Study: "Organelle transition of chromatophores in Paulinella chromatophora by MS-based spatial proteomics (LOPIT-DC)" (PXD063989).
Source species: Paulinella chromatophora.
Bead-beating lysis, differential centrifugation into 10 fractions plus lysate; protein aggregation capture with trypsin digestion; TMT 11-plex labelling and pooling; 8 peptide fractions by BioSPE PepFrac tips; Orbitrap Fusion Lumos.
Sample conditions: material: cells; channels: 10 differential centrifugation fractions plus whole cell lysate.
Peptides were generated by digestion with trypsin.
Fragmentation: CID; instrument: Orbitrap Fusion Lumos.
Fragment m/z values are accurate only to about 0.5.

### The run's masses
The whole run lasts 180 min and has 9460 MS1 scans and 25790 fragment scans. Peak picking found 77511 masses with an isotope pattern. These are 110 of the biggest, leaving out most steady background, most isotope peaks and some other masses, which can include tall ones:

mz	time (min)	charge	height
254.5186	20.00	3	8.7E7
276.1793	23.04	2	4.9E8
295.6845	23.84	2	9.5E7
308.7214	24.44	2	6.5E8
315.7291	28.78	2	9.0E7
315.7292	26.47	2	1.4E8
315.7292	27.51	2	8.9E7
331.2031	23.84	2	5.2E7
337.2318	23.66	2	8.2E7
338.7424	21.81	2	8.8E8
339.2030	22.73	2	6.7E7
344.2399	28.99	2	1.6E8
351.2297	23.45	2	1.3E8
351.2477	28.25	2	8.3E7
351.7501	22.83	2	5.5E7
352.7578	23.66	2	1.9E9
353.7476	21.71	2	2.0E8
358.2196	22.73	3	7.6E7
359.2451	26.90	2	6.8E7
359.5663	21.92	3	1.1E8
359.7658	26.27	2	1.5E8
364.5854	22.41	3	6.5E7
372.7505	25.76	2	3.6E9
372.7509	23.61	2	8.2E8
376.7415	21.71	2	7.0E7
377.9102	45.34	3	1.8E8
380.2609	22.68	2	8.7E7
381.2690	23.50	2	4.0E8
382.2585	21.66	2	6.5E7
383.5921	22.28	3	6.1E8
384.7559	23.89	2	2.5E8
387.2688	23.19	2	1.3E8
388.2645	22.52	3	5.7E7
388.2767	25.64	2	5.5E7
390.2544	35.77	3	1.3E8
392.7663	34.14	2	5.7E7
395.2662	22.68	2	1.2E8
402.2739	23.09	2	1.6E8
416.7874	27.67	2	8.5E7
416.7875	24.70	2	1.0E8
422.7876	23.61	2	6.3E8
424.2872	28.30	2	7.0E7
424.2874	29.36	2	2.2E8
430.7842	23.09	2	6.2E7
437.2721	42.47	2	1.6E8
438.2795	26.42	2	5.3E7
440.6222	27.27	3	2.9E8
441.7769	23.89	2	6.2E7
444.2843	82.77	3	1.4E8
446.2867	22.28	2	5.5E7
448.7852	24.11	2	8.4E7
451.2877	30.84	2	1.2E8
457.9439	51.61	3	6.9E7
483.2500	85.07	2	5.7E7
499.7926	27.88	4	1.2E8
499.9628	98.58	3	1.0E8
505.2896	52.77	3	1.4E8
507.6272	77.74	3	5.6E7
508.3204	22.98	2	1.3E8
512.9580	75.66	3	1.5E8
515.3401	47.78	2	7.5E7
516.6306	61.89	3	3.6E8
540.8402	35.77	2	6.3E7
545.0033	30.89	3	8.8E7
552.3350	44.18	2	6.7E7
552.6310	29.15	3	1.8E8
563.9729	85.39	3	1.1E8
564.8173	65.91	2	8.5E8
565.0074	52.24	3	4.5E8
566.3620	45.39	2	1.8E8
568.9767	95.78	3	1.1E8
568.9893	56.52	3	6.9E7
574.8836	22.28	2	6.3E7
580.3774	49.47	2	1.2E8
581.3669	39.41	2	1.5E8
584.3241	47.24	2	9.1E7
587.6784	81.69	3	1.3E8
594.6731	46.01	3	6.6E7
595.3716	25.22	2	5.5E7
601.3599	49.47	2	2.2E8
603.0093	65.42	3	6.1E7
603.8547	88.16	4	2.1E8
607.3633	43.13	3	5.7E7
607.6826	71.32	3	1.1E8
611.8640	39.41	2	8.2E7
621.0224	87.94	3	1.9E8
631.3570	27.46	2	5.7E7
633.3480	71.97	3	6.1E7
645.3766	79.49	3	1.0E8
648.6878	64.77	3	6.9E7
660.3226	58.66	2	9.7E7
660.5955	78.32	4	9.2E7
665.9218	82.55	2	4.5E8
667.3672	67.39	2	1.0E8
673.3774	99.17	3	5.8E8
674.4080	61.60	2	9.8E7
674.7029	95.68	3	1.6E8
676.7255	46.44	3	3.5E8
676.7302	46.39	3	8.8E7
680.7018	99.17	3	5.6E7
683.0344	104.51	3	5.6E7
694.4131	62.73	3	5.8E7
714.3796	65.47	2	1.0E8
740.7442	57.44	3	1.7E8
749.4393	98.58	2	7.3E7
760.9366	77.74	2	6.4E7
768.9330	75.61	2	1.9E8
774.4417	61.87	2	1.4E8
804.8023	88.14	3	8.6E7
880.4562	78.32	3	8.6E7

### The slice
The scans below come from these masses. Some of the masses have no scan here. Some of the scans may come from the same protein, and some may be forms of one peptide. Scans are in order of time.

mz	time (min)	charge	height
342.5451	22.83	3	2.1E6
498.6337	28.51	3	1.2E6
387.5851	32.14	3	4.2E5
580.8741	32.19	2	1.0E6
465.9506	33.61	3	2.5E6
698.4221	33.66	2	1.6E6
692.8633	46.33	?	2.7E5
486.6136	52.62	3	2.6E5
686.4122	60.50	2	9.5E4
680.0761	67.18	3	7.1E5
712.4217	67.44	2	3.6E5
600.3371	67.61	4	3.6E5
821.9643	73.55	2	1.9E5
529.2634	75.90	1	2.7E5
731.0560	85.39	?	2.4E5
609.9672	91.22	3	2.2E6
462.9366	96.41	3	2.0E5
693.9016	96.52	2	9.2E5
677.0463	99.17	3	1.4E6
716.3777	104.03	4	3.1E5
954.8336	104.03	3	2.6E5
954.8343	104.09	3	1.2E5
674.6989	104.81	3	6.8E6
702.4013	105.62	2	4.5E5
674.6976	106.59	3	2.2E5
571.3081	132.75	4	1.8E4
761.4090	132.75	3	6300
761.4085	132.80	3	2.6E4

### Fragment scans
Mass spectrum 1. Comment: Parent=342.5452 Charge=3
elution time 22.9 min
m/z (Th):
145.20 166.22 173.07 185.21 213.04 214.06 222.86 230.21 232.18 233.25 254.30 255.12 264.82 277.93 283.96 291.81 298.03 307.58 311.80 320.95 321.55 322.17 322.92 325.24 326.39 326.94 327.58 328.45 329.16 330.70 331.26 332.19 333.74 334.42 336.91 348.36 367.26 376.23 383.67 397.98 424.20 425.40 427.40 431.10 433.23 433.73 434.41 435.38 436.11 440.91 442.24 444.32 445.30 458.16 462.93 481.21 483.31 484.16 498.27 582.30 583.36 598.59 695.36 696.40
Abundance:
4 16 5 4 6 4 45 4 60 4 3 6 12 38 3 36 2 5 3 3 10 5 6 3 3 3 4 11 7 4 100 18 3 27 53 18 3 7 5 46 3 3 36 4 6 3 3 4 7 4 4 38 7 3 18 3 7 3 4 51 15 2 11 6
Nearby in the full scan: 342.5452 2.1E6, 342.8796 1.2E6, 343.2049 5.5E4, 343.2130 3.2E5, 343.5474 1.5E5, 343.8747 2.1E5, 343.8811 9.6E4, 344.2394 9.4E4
Fragment matches: y3++ 166.22; b2 173.07; y4++ 222.86; y2 232.18; b6++ 291.81; b3 329.16; y3 331.26; precursor-H2O+++ 336.91; b7++ 348.36; b8++ 397.98; y8++ 427.40; y4 444.32; y4 M+1 445.30; y9++ 462.93; b5 483.31; b6 582.30; b6 M+1 583.36; b7 695.36; b7 M+1 696.40
Peptide call: TARPGVLVGR
Certainty: very strong
Alternatives: none

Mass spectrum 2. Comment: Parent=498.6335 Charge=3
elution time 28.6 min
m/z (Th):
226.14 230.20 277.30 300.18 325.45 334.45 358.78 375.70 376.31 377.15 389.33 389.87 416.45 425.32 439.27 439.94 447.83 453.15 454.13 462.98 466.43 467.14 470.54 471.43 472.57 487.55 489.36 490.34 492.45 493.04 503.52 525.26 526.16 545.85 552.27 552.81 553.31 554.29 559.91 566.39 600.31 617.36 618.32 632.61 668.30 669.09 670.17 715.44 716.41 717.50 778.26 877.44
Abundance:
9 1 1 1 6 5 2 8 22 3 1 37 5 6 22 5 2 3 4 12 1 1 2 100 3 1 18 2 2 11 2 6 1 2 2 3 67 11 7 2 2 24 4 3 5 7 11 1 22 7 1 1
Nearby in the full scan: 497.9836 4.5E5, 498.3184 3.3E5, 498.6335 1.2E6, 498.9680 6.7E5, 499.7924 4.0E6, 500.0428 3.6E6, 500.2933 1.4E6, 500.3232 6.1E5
Fragment matches: y1 376.31; y1 M+1 377.15; b5++ 389.87; b6++ 439.27; y6-NH3++ 462.98; y6++ 471.43; y2 489.36; y2 M+1 490.34; precursor-H2O+++ 493.04; b7++ 503.52; a3 525.26; b3 553.31; b3 M+1 554.29; b8++ 559.91; y3 617.36; y3 M+1 618.32; y4 716.41; y4 M+1 717.50; b6 877.44
Peptide call: [TMT6plex]-GEHPQVQIK[TMT6plex]
Certainty: very strong
Alternatives: none

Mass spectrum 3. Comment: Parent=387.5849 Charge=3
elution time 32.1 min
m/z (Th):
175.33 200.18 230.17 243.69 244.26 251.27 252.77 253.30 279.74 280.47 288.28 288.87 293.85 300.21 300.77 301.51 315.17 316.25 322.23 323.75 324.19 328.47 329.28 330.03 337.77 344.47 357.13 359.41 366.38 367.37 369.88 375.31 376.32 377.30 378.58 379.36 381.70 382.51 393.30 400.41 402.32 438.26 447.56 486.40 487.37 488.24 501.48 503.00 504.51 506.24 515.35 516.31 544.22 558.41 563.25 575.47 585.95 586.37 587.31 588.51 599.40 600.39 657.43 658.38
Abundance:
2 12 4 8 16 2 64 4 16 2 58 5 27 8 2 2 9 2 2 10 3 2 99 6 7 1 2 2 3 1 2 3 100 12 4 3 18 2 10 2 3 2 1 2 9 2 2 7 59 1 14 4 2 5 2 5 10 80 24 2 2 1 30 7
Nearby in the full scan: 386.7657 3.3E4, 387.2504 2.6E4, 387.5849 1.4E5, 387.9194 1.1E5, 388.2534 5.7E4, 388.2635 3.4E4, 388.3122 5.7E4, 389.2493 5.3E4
Fragment matches: y2++ 252.77; y3++ 288.28; b4++ 293.85; y4++ 323.75; b5++ 329.28; y1 376.32; y1 M+1 377.30; precursor-H2O+++ 381.70; b6++ 393.30; b2 402.32; a3 487.37; y2 504.51; b3 515.35; b3 M+1 516.31; y3 575.47; b4 586.37; b4 M+1 587.31; b5 657.43; b5 M+1 658.38
Peptide call: [TMT6plex]-ATLAAQK[TMT6plex]
Certainty: very strong
Alternatives: none

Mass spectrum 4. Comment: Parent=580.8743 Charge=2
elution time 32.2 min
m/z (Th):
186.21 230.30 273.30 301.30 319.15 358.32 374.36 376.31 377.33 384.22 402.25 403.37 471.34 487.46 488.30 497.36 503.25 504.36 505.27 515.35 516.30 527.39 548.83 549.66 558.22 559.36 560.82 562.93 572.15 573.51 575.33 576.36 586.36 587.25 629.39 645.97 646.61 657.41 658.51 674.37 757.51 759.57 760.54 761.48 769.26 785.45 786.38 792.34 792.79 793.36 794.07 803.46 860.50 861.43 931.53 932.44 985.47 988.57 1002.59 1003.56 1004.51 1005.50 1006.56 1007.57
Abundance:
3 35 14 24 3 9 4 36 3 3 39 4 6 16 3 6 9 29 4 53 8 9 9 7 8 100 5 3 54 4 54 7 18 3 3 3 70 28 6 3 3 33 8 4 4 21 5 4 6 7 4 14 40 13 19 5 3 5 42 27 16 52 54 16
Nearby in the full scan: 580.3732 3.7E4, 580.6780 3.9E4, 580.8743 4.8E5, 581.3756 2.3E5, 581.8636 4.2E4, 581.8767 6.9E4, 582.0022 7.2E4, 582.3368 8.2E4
Same neutral mass as scan 3, at another charge and at about the same time. Shared peaks include scan 3's b2, b3, b4, b5, y1, y2 and y3.
Fragment matches: a1 273.30; b1 301.30; y1-H2O 358.32; a2 374.36; y1 376.31; y1 M+1 377.33; b2-H2O 384.22; b2 402.25; b2 M+1 403.37; a3 or y2-NH3 487.46; b3-H2O 497.36; y2 504.36; y2 M+1 505.27; b3 515.35; b3 M+1 516.30; precursor-H2O++ 572.15; y3 575.33; y3 M+1 576.36; b4 586.36; b4 M+1 587.25; y4 646.61; b5 657.41; b5 M+1 658.51; a6 757.51; y5 759.57; y5 M+1 760.54; b6 785.45; b6 M+1 786.38; y6 860.50; y6 M+1 861.43
Peptide call: [TMT6plex]-ATLAAQK[TMT6plex]
Certainty: very strong
Alternatives: none

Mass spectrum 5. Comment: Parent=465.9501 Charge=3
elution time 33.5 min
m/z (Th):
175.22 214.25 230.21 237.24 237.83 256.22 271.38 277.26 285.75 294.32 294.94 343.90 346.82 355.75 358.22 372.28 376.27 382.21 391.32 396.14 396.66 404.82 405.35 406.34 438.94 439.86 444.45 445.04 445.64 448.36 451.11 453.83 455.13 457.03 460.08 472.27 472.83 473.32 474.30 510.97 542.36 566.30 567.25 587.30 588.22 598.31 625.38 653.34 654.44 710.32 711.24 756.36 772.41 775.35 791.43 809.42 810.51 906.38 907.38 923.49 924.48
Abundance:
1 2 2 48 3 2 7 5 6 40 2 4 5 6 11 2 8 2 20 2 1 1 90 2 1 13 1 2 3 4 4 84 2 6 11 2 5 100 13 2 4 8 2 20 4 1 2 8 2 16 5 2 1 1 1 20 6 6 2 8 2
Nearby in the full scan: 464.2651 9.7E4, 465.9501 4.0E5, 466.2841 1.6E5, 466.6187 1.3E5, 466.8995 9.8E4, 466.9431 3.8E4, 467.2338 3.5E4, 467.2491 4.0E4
Fragment matches: y2++ 237.24; y3++ 294.32; y4++ 343.90; b5++ 355.75; b1 358.22; y1 376.27; b6++ 405.35; precursor-H2O+++ 460.08; y2 473.32; y2 M+1 474.30; y3 587.30; y3 M+1 588.22; b4 653.34; b4 M+1 654.44; b5 710.32; b5 M+1 711.24; b6 809.42; b6 M+1 810.51; b7 923.49; b7 M+1 924.48
Peptide call: [TMT6plex]-QPPTGVNPK[TMT6plex]
Certainty: very strong
Alternatives: none

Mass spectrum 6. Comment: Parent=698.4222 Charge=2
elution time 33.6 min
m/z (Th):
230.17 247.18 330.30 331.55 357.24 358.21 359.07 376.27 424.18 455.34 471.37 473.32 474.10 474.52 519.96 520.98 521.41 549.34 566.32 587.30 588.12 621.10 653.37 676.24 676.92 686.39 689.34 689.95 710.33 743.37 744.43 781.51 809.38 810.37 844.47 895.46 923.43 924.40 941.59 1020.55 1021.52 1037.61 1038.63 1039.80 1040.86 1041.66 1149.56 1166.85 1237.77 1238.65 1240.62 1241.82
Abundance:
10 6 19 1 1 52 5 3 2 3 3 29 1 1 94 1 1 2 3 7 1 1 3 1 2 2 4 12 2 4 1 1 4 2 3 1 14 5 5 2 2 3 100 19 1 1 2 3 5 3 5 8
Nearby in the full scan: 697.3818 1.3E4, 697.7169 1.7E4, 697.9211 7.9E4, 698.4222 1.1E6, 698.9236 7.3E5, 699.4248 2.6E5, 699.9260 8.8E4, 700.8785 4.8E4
The same neutral mass as scan 5, at another charge and at about the same time. The peaks in common include that scan's b1, b4, b6, b7, y1, y2 and y3.
Fragment matches: a1 330.30; b1 358.21; b1 M+1 359.07; y1 376.27; y7++ 471.37; y2 473.32; y8++ 519.96; y3 587.30; y3 M+1 588.12; b4 653.37; precursor-H2O++ 689.34; y5 743.37; y5 M+1 744.43; b6 809.38; b6 M+1 810.37; y6 844.47; b7 923.43; b7 M+1 924.40; y7 941.59; y8 1038.63; y8 M+1 1039.80
Peptide call: [TMT6plex]-QPPTGVNPK[TMT6plex]
Certainty: very strong
Alternatives: none

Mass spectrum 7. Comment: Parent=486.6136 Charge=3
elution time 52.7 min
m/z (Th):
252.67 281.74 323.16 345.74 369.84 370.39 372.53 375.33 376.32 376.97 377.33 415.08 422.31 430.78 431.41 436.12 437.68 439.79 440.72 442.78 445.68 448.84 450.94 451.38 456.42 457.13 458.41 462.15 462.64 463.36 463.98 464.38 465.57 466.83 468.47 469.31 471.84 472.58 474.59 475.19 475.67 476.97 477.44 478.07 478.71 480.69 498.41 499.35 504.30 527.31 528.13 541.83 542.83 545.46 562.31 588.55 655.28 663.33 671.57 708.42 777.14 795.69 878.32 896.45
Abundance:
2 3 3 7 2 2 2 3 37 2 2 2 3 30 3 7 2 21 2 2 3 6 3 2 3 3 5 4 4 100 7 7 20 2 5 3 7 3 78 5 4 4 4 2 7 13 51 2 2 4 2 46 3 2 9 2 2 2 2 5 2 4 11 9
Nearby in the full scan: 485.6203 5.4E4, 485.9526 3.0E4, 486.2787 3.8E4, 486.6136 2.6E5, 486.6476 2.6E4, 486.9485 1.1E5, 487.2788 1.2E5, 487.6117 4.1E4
Fragment matches: y1 376.32; b6-H2O++ 439.79; b2 458.41; y2 463.36; precursor-H2O+++ 480.69; b7++ 498.41; b3-H2O 527.31; b8++ 541.83; y3 562.31; b4 708.42; b6 896.45
Peptide call: [TMT6plex]-DISYSTVSK[TMT6plex]
Certainty: strong
Alternatives: none

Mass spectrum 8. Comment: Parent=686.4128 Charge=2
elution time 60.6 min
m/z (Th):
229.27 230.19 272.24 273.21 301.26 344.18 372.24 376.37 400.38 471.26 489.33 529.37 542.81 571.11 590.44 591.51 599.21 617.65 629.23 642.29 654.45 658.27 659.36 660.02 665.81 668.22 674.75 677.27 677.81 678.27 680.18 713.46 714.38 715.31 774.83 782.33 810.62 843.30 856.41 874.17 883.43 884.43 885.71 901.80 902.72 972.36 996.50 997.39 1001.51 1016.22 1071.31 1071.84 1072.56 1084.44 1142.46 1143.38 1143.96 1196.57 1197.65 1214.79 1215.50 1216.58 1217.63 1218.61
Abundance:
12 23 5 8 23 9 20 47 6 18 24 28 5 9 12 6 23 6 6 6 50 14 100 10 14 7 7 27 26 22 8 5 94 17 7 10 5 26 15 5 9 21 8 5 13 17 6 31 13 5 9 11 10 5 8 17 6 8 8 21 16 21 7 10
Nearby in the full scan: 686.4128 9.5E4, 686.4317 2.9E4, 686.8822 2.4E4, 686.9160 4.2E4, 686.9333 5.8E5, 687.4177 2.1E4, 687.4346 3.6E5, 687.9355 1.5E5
Fragment matches: a1 273.21; b1 301.26; a2 372.24; b2 400.38; a3 471.26; y5 529.37; y6 658.27; precursor-H2O++ 677.27; b5 714.38; b5 M+1 715.31; b6 843.30; y8-NH3 856.41; b7-NH3 883.43; y9 972.36; b8-NH3 996.50; y10 1071.31; b9 1084.44
Peptide call: [TMT6plex]-AVVSQEGLALR
Certainty: weak
Alternatives: none

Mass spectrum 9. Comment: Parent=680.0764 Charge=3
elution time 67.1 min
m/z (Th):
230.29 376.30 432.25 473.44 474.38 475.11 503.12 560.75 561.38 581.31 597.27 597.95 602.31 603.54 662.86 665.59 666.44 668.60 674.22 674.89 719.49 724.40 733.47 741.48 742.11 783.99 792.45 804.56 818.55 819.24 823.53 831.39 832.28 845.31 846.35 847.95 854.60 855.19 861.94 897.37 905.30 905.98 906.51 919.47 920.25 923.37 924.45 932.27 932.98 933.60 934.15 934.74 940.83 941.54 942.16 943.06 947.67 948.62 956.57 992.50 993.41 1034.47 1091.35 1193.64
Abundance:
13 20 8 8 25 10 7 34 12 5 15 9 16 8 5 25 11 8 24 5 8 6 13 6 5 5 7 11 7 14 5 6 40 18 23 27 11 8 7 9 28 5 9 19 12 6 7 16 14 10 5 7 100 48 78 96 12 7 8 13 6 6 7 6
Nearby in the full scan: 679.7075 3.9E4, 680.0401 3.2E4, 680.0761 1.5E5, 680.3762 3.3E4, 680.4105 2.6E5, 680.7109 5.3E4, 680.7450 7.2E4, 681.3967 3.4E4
Fragment matches: y1 376.30; y4++ 474.38; b9++ or y6++ 597.27; b4 602.31; precursor-H2O+++ 674.22; y2 733.47; y10++ 819.24; b11++ 832.28; b6 845.31; y11++ 854.60; y4 947.67; y4 M+1 948.62; b7 992.50; b7 M+1 993.41; y6 1193.64
Peptide call: [TMT6plex]-TAAENEFVTLK[TMT6plex]K[TMT6plex]
Certainty: very strong
Alternatives: none

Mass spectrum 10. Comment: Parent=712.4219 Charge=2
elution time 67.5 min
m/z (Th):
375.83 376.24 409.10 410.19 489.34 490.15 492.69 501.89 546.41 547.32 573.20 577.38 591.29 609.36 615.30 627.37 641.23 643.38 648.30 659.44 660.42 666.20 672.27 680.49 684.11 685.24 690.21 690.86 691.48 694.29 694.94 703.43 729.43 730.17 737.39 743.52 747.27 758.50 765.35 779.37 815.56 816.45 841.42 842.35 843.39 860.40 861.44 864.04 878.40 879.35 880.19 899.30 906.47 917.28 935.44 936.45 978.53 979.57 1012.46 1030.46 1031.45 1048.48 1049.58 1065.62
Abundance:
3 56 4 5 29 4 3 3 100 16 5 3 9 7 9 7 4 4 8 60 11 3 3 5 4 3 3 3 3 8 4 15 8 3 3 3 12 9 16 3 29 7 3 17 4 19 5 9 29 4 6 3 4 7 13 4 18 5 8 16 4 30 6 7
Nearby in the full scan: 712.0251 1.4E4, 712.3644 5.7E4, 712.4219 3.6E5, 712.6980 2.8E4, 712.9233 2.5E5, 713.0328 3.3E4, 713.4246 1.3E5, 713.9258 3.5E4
Fragment matches: y1 376.24; y2 489.34; y2 M+1 490.15; y3 546.41; y3 M+1 547.32; b6-H2O 591.29; b6 609.36; y10++ 627.37; b7-H2O 648.30; y4 659.44; y4 M+1 660.42; b7 666.20; precursor-H2O++ 703.43; a8 737.39; b8-H2O 747.27; y5 758.50; b8 765.35; y6 815.56; y6 M+1 816.45; b9-H2O 860.40; b9-H2O M+1 861.44; b9 878.40; b9 M+1 879.35; b10 935.44; b10 M+1 936.45; y7 978.53; y7 M+1 979.57; b11-H2O 1030.46; b11-H2O M+1 1031.45; b11 1048.48; b11 M+1 1049.58; y8 1065.62
Peptide call: VASTSYGVLGIK[TMT6plex]
Certainty: very strong
Alternatives: none

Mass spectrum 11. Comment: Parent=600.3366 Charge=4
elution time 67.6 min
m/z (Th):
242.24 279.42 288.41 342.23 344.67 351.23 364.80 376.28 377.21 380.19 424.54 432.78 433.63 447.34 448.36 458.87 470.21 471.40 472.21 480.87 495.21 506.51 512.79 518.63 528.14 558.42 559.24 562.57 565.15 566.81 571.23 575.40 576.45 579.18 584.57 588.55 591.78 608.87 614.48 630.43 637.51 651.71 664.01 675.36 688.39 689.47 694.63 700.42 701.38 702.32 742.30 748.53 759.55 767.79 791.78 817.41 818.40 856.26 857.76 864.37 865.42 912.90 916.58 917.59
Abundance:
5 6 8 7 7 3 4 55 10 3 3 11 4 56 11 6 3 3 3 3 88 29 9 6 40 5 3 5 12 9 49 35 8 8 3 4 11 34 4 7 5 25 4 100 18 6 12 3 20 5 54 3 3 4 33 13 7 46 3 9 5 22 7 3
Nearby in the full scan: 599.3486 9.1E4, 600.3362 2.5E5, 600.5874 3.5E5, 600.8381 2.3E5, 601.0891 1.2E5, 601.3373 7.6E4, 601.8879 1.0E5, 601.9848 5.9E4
Fragment matches: y1 376.28; y1 M+1 377.21; b6++ 432.78; y2 447.34; y2 M+1 448.36; b7++ or y9-H2O+++ 506.51; y10+++ 566.81; y3 575.40; y3 M+1 576.45; b4 630.43; y7++ 637.51; y4 688.39; y4 M+1 689.47; y8++ 694.63; b5 701.38; b5 M+1 702.32; b9++ 742.30; b10++ 791.78; y5 817.41; y5 M+1 818.40; b11++ 856.26; b6 864.37; b6 M+1 865.42; b12++ 912.90; y6 916.58; y6 M+1 917.59
Peptide call: [TMT6plex]-DVDAAYM[Oxidation]NK[TMT6plex]VELQAK[TMT6plex]
Certainty: very strong
Alternatives: none

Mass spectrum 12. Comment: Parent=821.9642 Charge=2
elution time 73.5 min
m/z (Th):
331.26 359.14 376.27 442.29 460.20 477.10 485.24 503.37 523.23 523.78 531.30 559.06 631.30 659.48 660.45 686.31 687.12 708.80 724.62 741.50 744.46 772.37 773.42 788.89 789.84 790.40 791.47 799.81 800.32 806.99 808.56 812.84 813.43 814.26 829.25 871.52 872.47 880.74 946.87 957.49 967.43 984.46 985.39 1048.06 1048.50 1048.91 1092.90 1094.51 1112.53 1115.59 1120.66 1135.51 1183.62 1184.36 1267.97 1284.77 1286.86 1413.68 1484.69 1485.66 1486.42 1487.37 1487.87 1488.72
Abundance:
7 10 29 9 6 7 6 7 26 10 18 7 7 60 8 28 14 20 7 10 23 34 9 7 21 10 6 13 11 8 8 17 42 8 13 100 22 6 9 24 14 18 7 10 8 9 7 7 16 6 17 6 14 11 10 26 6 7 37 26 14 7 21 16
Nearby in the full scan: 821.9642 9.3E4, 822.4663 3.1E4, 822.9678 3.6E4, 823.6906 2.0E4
Fragment matches: a1 331.26; b1 359.14; y1 376.27; b2-H2O 442.29; b2 460.20; a3 503.37; y2 523.23; b3 531.30; a4 631.30; b4 659.48; b4 M+1 660.45; y3 686.31; y3 M+1 687.12; a5 744.46; b5 772.37; b5 M+1 773.42; precursor-H2O++ 812.84; b6 829.25; y5 871.52; y5 M+1 872.47; b7 957.49; y6-NH3 967.43; y6 984.46; y6 M+1 985.39; y7-H2O 1094.51; y7 1112.53; b8 1120.66; y8 1183.62; y9 1284.77
Peptide call: [TMT6plex]-ETAQIGQYFK[TMT6plex]
Certainty: very strong
Alternatives: none

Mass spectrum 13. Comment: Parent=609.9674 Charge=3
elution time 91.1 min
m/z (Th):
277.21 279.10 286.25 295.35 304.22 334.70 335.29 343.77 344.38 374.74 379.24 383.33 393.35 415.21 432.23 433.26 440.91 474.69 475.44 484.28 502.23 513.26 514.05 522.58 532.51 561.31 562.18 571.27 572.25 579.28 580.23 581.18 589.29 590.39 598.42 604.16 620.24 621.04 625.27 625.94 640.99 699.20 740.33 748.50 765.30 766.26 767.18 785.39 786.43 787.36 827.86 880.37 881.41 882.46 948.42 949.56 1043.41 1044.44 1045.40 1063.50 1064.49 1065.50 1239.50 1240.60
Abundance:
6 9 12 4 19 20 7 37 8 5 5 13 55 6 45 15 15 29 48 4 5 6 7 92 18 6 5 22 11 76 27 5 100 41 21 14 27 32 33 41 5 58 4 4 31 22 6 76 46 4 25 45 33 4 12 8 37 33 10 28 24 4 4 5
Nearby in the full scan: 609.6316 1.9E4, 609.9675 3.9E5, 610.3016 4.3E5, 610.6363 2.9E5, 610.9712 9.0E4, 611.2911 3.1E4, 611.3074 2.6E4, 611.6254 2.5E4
Fragment matches: y2 304.22; y5++ 383.33; b6++ 393.35; y3 432.23; y3 M+1 433.26; y6++ 440.91; b7++ 474.69; b3-H2O 484.28; b3 502.23; y7-H2O++ 513.26; y7++ 522.58; b8++ 532.51; b4-H2O 571.27; y4 579.28; y4 M+1 580.23; b4 589.29; b4 M+1 590.39; precursor-H2O+++ 604.16; y9++ 620.24; b9++ 625.27; b10++ 699.20; y5 765.30; b6 785.39; b6 M+1 786.43; b12++ 827.86; y6 880.37; b7 948.42; b7 M+1 949.56; y7 1043.41; b8 1063.50; b8 M+1 1064.49; y9 1239.50
Peptide call: [TMT6plex]-ANSSPVYDWFQER
Certainty: very strong
Alternatives: none

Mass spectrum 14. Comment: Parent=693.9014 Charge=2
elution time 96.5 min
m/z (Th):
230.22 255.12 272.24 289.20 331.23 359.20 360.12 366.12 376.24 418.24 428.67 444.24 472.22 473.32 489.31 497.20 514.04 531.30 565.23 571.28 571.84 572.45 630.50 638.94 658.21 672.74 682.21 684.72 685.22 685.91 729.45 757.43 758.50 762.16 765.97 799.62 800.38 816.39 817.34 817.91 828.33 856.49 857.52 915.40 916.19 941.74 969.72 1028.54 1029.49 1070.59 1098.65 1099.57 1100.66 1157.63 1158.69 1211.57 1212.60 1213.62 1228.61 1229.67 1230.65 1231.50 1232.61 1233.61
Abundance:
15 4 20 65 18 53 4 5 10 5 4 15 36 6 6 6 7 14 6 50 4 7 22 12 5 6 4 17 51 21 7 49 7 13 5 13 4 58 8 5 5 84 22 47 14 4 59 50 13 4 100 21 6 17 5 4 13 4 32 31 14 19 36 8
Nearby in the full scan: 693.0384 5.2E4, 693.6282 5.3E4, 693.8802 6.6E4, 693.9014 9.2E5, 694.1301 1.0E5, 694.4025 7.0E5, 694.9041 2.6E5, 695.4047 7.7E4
Fragment matches: y2 289.20; a1 331.23; b1 359.20; b1 M+1 360.12; y3 418.24; a2 444.24; b2 472.22; b2 M+1 473.32; y4 531.30; b3 571.28; y5 630.50; precursor-H2O++ 685.22; a4 729.45; b4 757.43; b4 M+1 758.50; y6 816.39; y6 M+1 817.34; b5 856.49; b5 M+1 857.52; y7 915.40; b6 969.72; y8 1028.54; y8 M+1 1029.49; a7 1070.59; b7 1098.65; b7 M+1 1099.57; b8 1212.60; b8 M+1 1213.62
Peptide call: [TMT6plex]-EIVWVLENR
Certainty: very strong
Alternatives: none

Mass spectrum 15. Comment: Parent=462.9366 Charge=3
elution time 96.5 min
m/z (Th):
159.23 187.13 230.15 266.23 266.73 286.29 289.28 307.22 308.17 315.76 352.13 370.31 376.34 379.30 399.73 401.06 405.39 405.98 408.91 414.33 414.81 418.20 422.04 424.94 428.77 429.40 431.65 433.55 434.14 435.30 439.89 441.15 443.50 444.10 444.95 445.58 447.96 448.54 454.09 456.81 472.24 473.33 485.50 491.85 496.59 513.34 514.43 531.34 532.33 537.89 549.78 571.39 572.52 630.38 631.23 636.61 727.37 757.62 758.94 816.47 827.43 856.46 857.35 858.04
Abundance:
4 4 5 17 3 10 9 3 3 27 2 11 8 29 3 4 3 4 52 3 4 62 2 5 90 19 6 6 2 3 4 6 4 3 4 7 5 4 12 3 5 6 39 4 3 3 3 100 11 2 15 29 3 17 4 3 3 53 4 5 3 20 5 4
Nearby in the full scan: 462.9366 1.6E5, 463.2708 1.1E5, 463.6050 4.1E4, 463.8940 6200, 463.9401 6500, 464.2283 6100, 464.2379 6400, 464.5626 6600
Same neutral mass as scan 14, at another charge and at about the same time. The peaks in common include scan 14's b3, b4, b5, y2, y3, y4, y5 and y6.
Fragment matches: y4++ 266.23; b3++ 286.29; y2 289.28; y5++ 315.76; b4-H2O++ 370.31; b4++ 379.30; y6++ 408.91; y3 418.20; b5++ 428.77; b2 472.24; b6++ 485.50; y4 531.34; y4 M+1 532.33; b7++ 549.78; b3 571.39; b3 M+1 572.52; y5 630.38; y5 M+1 631.23; b4 757.62; y6 816.47; b5 856.46; b5 M+1 857.35
Peptide call: [TMT6plex]-EIVWVLENR
Certainty: very strong
Alternatives: none

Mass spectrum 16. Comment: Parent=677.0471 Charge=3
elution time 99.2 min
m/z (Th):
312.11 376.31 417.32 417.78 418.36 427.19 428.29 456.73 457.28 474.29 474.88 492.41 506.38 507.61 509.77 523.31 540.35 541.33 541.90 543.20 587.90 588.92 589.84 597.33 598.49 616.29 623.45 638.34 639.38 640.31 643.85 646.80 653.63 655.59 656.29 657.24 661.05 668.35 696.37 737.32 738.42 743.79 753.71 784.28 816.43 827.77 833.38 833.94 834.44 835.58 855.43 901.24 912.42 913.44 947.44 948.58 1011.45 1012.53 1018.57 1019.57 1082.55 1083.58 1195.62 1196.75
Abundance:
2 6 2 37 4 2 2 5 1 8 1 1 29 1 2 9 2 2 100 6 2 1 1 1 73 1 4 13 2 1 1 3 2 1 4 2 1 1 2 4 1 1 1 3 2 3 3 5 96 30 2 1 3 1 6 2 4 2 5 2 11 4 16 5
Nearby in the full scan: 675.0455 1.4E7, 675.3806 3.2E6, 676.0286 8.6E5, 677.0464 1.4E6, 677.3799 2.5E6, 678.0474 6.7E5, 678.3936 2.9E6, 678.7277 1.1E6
Fragment matches: y1 376.31; y5++ 417.78; b9++ 456.73; y6++ 474.29; b10++ 506.38; y2 523.31; b11++ 541.90; b5 543.20; y9++ 587.90; b12++ 598.49; y10++ 623.45; y3 638.34; y3 M+1 639.38; b13++ 646.80; b6 656.29; b6 M+1 657.24; y4 737.32; y4 M+1 738.42; b7 784.28; y5 834.44; y5 M+1 835.58; b8 855.43; b9 912.42; b9 M+1 913.44; y6 947.44; y6 M+1 948.58; b10 1011.45; b10 M+1 1012.53; y7 1018.57; y7 M+1 1019.57; b11 1082.55; b11 M+1 1083.58; b12 1195.62; b12 M+1 1196.75
Peptide call: TQQNALQAGVALPVDFK[TMT6plex]
Certainty: very strong
Alternatives: none

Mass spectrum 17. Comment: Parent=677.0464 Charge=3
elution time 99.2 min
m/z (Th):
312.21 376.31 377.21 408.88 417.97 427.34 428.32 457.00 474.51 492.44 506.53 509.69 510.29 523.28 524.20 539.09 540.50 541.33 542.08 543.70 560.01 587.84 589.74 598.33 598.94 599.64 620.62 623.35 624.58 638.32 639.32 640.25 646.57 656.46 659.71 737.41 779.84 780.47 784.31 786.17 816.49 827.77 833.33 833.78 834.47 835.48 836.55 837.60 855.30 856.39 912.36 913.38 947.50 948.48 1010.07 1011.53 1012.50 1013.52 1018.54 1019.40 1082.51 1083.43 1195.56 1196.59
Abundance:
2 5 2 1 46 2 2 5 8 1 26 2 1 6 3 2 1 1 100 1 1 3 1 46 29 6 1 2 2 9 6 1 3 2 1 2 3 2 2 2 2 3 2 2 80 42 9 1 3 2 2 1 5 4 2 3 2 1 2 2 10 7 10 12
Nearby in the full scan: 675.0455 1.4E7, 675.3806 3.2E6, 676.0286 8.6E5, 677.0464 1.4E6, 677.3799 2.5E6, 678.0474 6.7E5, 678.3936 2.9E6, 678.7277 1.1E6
Same precursor as scan 16 and at about the same time. Recurring here: that scan's y3, y4, y5, y5++, y6, y6++, y9++ and y10++.
Fragment matches: y1 376.31; y5++ 417.97; y6++ 474.51; b10++ 506.53; y7++ 509.69; y2 523.28; b11++ 542.08; y9++ 587.84; b12++ 598.33; y10++ 623.35; y3 638.32; y4 737.41; b7 784.31; y5-H2O 816.49; y5 834.47; y5 M+1 835.48; b8 855.30; b9 912.36; b9 M+1 913.38; y6 947.50; y6 M+1 948.48; b10 1011.53; b10 M+1 1012.50; b11 1082.51; b11 M+1 1083.43; b12 1195.56
Peptide call: TQQNALQAGVALPVDFK[TMT6plex]
Certainty: very strong
Alternatives: none

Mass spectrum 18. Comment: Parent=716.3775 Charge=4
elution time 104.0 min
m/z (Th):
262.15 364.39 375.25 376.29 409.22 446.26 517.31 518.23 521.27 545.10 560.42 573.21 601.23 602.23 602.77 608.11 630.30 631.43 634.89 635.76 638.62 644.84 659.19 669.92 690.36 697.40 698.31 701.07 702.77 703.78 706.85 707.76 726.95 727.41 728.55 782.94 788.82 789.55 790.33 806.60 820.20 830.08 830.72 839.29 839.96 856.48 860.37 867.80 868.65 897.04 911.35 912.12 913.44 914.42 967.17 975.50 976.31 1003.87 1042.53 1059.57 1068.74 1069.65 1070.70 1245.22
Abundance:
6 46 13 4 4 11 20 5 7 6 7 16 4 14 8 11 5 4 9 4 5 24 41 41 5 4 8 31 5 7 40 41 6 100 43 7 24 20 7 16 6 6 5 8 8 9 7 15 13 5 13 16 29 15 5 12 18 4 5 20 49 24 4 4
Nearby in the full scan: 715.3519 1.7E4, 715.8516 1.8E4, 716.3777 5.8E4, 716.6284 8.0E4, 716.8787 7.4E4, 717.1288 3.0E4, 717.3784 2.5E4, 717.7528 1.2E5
Fragment matches: y2 262.15; y7++ 364.39; y3 375.25; y3 M+1 376.29; y4 446.26; y5 517.31; y5 M+1 518.23; y10++ 521.27; b8++ 602.23; y6 630.30; y13-H2O++ 634.89; b9++ 659.19; y7 727.41; y7 M+1 728.55; b11++ 788.82; y8 856.48; b5 860.37; b13++ 867.80; b14++ 911.35; y9 913.44; y9 M+1 914.42; b15++ 975.50; b17-H2O++ 1059.57; b17++ 1068.74
Peptide call: [TMT6plex]-DFPDRETLLLM[Oxidation]TGSQGEPLAALSR
Certainty: very strong
Alternatives: none

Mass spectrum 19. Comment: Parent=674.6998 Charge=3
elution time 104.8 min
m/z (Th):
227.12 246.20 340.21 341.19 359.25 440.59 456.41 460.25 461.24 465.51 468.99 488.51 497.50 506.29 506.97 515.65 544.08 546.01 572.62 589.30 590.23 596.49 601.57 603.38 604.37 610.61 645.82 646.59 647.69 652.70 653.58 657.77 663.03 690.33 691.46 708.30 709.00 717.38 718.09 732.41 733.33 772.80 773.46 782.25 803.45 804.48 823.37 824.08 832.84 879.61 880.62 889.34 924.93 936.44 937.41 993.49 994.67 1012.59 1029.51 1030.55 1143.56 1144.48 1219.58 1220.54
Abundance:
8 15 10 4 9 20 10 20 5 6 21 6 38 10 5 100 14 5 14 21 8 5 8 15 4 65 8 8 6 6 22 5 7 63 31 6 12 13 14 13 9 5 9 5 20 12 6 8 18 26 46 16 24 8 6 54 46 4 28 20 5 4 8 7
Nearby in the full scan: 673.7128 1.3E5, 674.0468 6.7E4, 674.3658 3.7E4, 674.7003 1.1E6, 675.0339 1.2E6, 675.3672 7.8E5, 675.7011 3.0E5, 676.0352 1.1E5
Fragment matches: y2 246.20; y3 359.25; b2 456.41; y4 460.25; y4 M+1 461.24; b7++ 497.50; y9-H2O++ 506.29; y9++ 515.65; y10++ 544.08; b8++ 546.01; y11++ 572.62; y5 589.30; y5 M+1 590.23; b9-H2O++ 601.57; b3 603.38; b3 M+1 604.37; b9++ 610.61; y12++ 645.82; b10-H2O++ 657.77; y6 690.33; y6 M+1 691.46; b11-H2O++ 708.30; b11++ 717.38; b4 732.41; b12-H2O++ 772.80; y7 803.45; y7 M+1 804.48; b13-H2O++ 823.37; b13++ 832.84; b5 879.61; b14++ 889.34; b15++ 924.93; b6 936.44; b6 M+1 937.41; b7 993.49; y9-NH3 1012.59; y9 1029.51; y9 M+1 1030.55; y11 1143.56; y11 M+1 1144.48; b9 1219.58; b9 M+1 1220.54
Peptide call: [TMT6plex]-ILFEM[Oxidation]GGPEITETIAR
Certainty: very strong
Alternatives: none

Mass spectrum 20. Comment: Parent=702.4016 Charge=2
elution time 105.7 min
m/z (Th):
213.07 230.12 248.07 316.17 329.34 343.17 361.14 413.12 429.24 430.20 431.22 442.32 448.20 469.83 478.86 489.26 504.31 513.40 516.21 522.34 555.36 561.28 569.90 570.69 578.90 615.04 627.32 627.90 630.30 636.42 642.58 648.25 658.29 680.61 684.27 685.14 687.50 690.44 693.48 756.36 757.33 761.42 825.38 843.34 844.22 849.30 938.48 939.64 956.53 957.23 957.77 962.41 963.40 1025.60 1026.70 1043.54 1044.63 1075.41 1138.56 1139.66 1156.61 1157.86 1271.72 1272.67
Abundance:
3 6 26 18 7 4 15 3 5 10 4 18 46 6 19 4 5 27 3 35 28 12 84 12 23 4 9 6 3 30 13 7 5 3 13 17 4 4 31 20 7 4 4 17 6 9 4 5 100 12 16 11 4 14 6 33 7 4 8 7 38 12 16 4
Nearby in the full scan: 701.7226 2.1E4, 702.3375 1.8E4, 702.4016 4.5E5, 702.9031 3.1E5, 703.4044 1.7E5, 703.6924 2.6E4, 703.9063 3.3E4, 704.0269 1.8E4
Fragment matches: y2-H2O 230.12; y2 248.07; b1 329.34; y3-H2O 343.17; y3 361.14; y4-H2O 430.20; b2 442.32; y4 448.20; b3 555.36; y5 561.28; y6-H2O 630.30; b4 642.58; y6 648.25; precursor-H2O++ 693.48; b5 756.36; b5 M+1 757.33; b6-H2O 825.38; b6 843.34; b6 M+1 844.22; y8 849.30; b7-H2O 938.48; b7-NH3 939.64; b7 956.53; y9 962.41; y9 M+1 963.40; b8-H2O 1025.60; b8 1043.54; b8 M+1 1044.63; y10 1075.41; b9 1156.61; b10 1271.72; b10 M+1 1272.67
Peptide call: [TMT6plex]-VILSNSLSLDN
Certainty: very strong
Alternatives: none

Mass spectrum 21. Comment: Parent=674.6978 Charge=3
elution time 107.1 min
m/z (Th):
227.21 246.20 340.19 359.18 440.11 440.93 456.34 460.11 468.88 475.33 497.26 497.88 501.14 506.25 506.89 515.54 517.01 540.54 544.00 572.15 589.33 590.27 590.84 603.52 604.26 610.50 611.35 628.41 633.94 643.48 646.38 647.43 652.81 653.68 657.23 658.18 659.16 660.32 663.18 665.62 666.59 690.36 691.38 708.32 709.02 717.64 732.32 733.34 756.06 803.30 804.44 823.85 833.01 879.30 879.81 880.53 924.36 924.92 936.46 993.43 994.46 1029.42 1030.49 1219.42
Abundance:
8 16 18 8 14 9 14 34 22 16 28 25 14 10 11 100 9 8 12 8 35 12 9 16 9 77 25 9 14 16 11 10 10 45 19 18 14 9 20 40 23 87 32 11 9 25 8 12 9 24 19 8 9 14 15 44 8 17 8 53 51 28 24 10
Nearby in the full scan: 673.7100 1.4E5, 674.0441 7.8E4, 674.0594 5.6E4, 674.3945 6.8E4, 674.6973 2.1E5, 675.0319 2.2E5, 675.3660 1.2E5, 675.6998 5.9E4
The same precursor as scan 19, but 2 min later. Recurring here: that scan's y3, y4, y5, y6, y7, y9, y9++ and y10++.
Fragment matches: y2 246.20; y3 359.18; b2 456.34; y4 460.11; y9++ 515.54; y10++ 544.00; y11++ or y5-NH3 572.15; y5 589.33; y5 M+1 590.27; b9++ 610.50; y6 690.36; y6 M+1 691.38; b11-H2O++ 708.32; b11++ 717.64; b4 732.32; y7 803.30; b5 879.30; b15++ 924.92; b6 936.46; b7 993.43; y9 1029.42; b9 1219.42
Peptide call: [TMT6plex]-ILFEM[Oxidation]GGPEITETIAR
Certainty: very strong
Alternatives: none

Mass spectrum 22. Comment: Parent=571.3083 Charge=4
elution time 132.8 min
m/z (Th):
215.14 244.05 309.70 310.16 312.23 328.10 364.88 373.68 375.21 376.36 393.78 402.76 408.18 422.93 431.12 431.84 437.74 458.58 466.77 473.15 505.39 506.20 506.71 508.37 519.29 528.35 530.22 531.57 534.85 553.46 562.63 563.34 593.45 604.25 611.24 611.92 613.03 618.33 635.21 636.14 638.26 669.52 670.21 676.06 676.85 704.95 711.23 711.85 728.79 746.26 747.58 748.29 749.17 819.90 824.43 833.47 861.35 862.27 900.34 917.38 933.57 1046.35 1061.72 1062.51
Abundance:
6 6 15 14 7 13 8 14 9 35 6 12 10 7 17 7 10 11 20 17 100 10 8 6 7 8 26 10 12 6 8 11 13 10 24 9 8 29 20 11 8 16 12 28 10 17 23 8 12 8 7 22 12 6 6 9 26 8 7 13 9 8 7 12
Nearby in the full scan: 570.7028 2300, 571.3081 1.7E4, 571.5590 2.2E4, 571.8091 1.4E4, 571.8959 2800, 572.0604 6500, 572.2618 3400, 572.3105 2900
Fragment matches: b2 215.14; y3++ 309.70; y4++ 373.68; y1 376.36; y5++ 437.74; b9++ 466.77; y2 505.39; y2 M+1 506.20; y3 618.33; b6 635.21; b12++ 669.52; y9++ 676.06; b13++ 704.95; y10++ 711.23; y4 746.26; b7 748.29; b7 M+1 749.17; b8 861.35; b8 M+1 862.27
Peptide call: VDADAYLLAEYIAQQLEK[TMT6plex]
Certainty: very strong
Alternatives: none

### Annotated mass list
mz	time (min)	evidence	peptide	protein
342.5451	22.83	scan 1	TARPGVLVGR	rps3
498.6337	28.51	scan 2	[TMT6plex]-GEHPQVQIK[TMT6plex]	Metallo-beta-lactamase domain-containing protein (B1X4L1)
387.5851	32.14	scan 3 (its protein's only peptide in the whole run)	[TMT6plex]-ATLAAQK[TMT6plex]	rpl32 (rests on one peptide)
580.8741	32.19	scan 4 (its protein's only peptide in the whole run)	[TMT6plex]-ATLAAQK[TMT6plex]	rpl32 (rests on one peptide)
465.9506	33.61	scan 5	[TMT6plex]-QPPTGVNPK[TMT6plex]	rps3
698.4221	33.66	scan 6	[TMT6plex]-QPPTGVNPK[TMT6plex]	rps3
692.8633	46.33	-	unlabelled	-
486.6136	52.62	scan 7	[TMT6plex]-DISYSTVSK[TMT6plex]	mutS
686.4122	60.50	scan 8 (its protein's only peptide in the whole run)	[TMT6plex]-AVVSQEGLALR (uncertain)	Possible kinase (B1X5I3), if the peptide is right (rests on one peptide)
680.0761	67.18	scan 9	[TMT6plex]-TAAENEFVTLK[TMT6plex]K[TMT6plex]	KRT6A of Homo sapiens (or a close relative), a contaminant
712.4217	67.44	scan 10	VASTSYGVLGIK[TMT6plex]	rps3
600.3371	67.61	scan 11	[TMT6plex]-DVDAAYM[Oxidation]NK[TMT6plex]VELQAK[TMT6plex]	KRT6A of Homo sapiens (or a close relative), a contaminant
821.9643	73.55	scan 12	[TMT6plex]-ETAQIGQYFK[TMT6plex]	Metallo-beta-lactamase domain-containing protein (B1X4L1)
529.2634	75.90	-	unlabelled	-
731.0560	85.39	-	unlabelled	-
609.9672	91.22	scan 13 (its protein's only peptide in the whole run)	[TMT6plex]-ANSSPVYDWFQER	petB (rests on one peptide)
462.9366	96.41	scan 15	[TMT6plex]-EIVWVLENR	Metallo-beta-lactamase domain-containing protein (B1X4L1)
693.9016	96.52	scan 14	[TMT6plex]-EIVWVLENR	Metallo-beta-lactamase domain-containing protein (B1X4L1)
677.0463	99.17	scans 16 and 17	TQQNALQAGVALPVDFK[TMT6plex]	ndhK
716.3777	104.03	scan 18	[TMT6plex]-DFPDRETLLLM[Oxidation]TGSQGEPLAALSR	Metallo-beta-lactamase domain-containing protein (B1X4L1)
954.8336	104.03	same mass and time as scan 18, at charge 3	[TMT6plex]-DFPDRETLLLM[Oxidation]TGSQGEPLAALSR	Metallo-beta-lactamase domain-containing protein (B1X4L1)
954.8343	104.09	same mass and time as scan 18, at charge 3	[TMT6plex]-DFPDRETLLLM[Oxidation]TGSQGEPLAALSR	Metallo-beta-lactamase domain-containing protein (B1X4L1)
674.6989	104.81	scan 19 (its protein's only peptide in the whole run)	[TMT6plex]-ILFEM[Oxidation]GGPEITETIAR	rpl16 (rests on one peptide)
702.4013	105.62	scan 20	[TMT6plex]-VILSNSLSLDN	ndhK
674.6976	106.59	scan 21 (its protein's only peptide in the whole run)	[TMT6plex]-ILFEM[Oxidation]GGPEITETIAR	rpl16 (rests on one peptide)
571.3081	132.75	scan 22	VDADAYLLAEYIAQQLEK[TMT6plex]	rps3
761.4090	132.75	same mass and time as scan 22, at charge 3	VDADAYLLAEYIAQQLEK[TMT6plex]	rps3
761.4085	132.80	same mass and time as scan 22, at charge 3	VDADAYLLAEYIAQQLEK[TMT6plex]	rps3

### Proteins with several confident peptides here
- Scans 1, 5, 6, 10 and 22: 4 peptides of Small ribosomal subunit protein uS3c (rps3, B1X502, Paulinella chromatophora). These scans cover residues 35-44, 77-94, 156-167 and 182-190 of its 207 residues.
- Scans 2, 12, 14, 15 and 18: 4 peptides of Metallo-beta-lactamase domain-containing protein (PCC_0441, B1X4L1, Paulinella chromatophora). These scans cover residues 133-142, 296-319, 323-331 and 515-523 of its 657 residues.
- Scans 9 and 11: 2 peptides of Keratin, type II cytoskeletal 6A (KRT6A, P02538, Homo sapiens), a common contaminant. These scans cover residues 261-287 of its 564 residues.
- Scans 16, 17 and 20: 2 peptides of NAD(P)H-quinone oxidoreductase subunit K, organellar chromatophore (ndhK, B1X4R2, Paulinella chromatophora). These scans cover residues 212-228 and 236-246 of its 246 residues.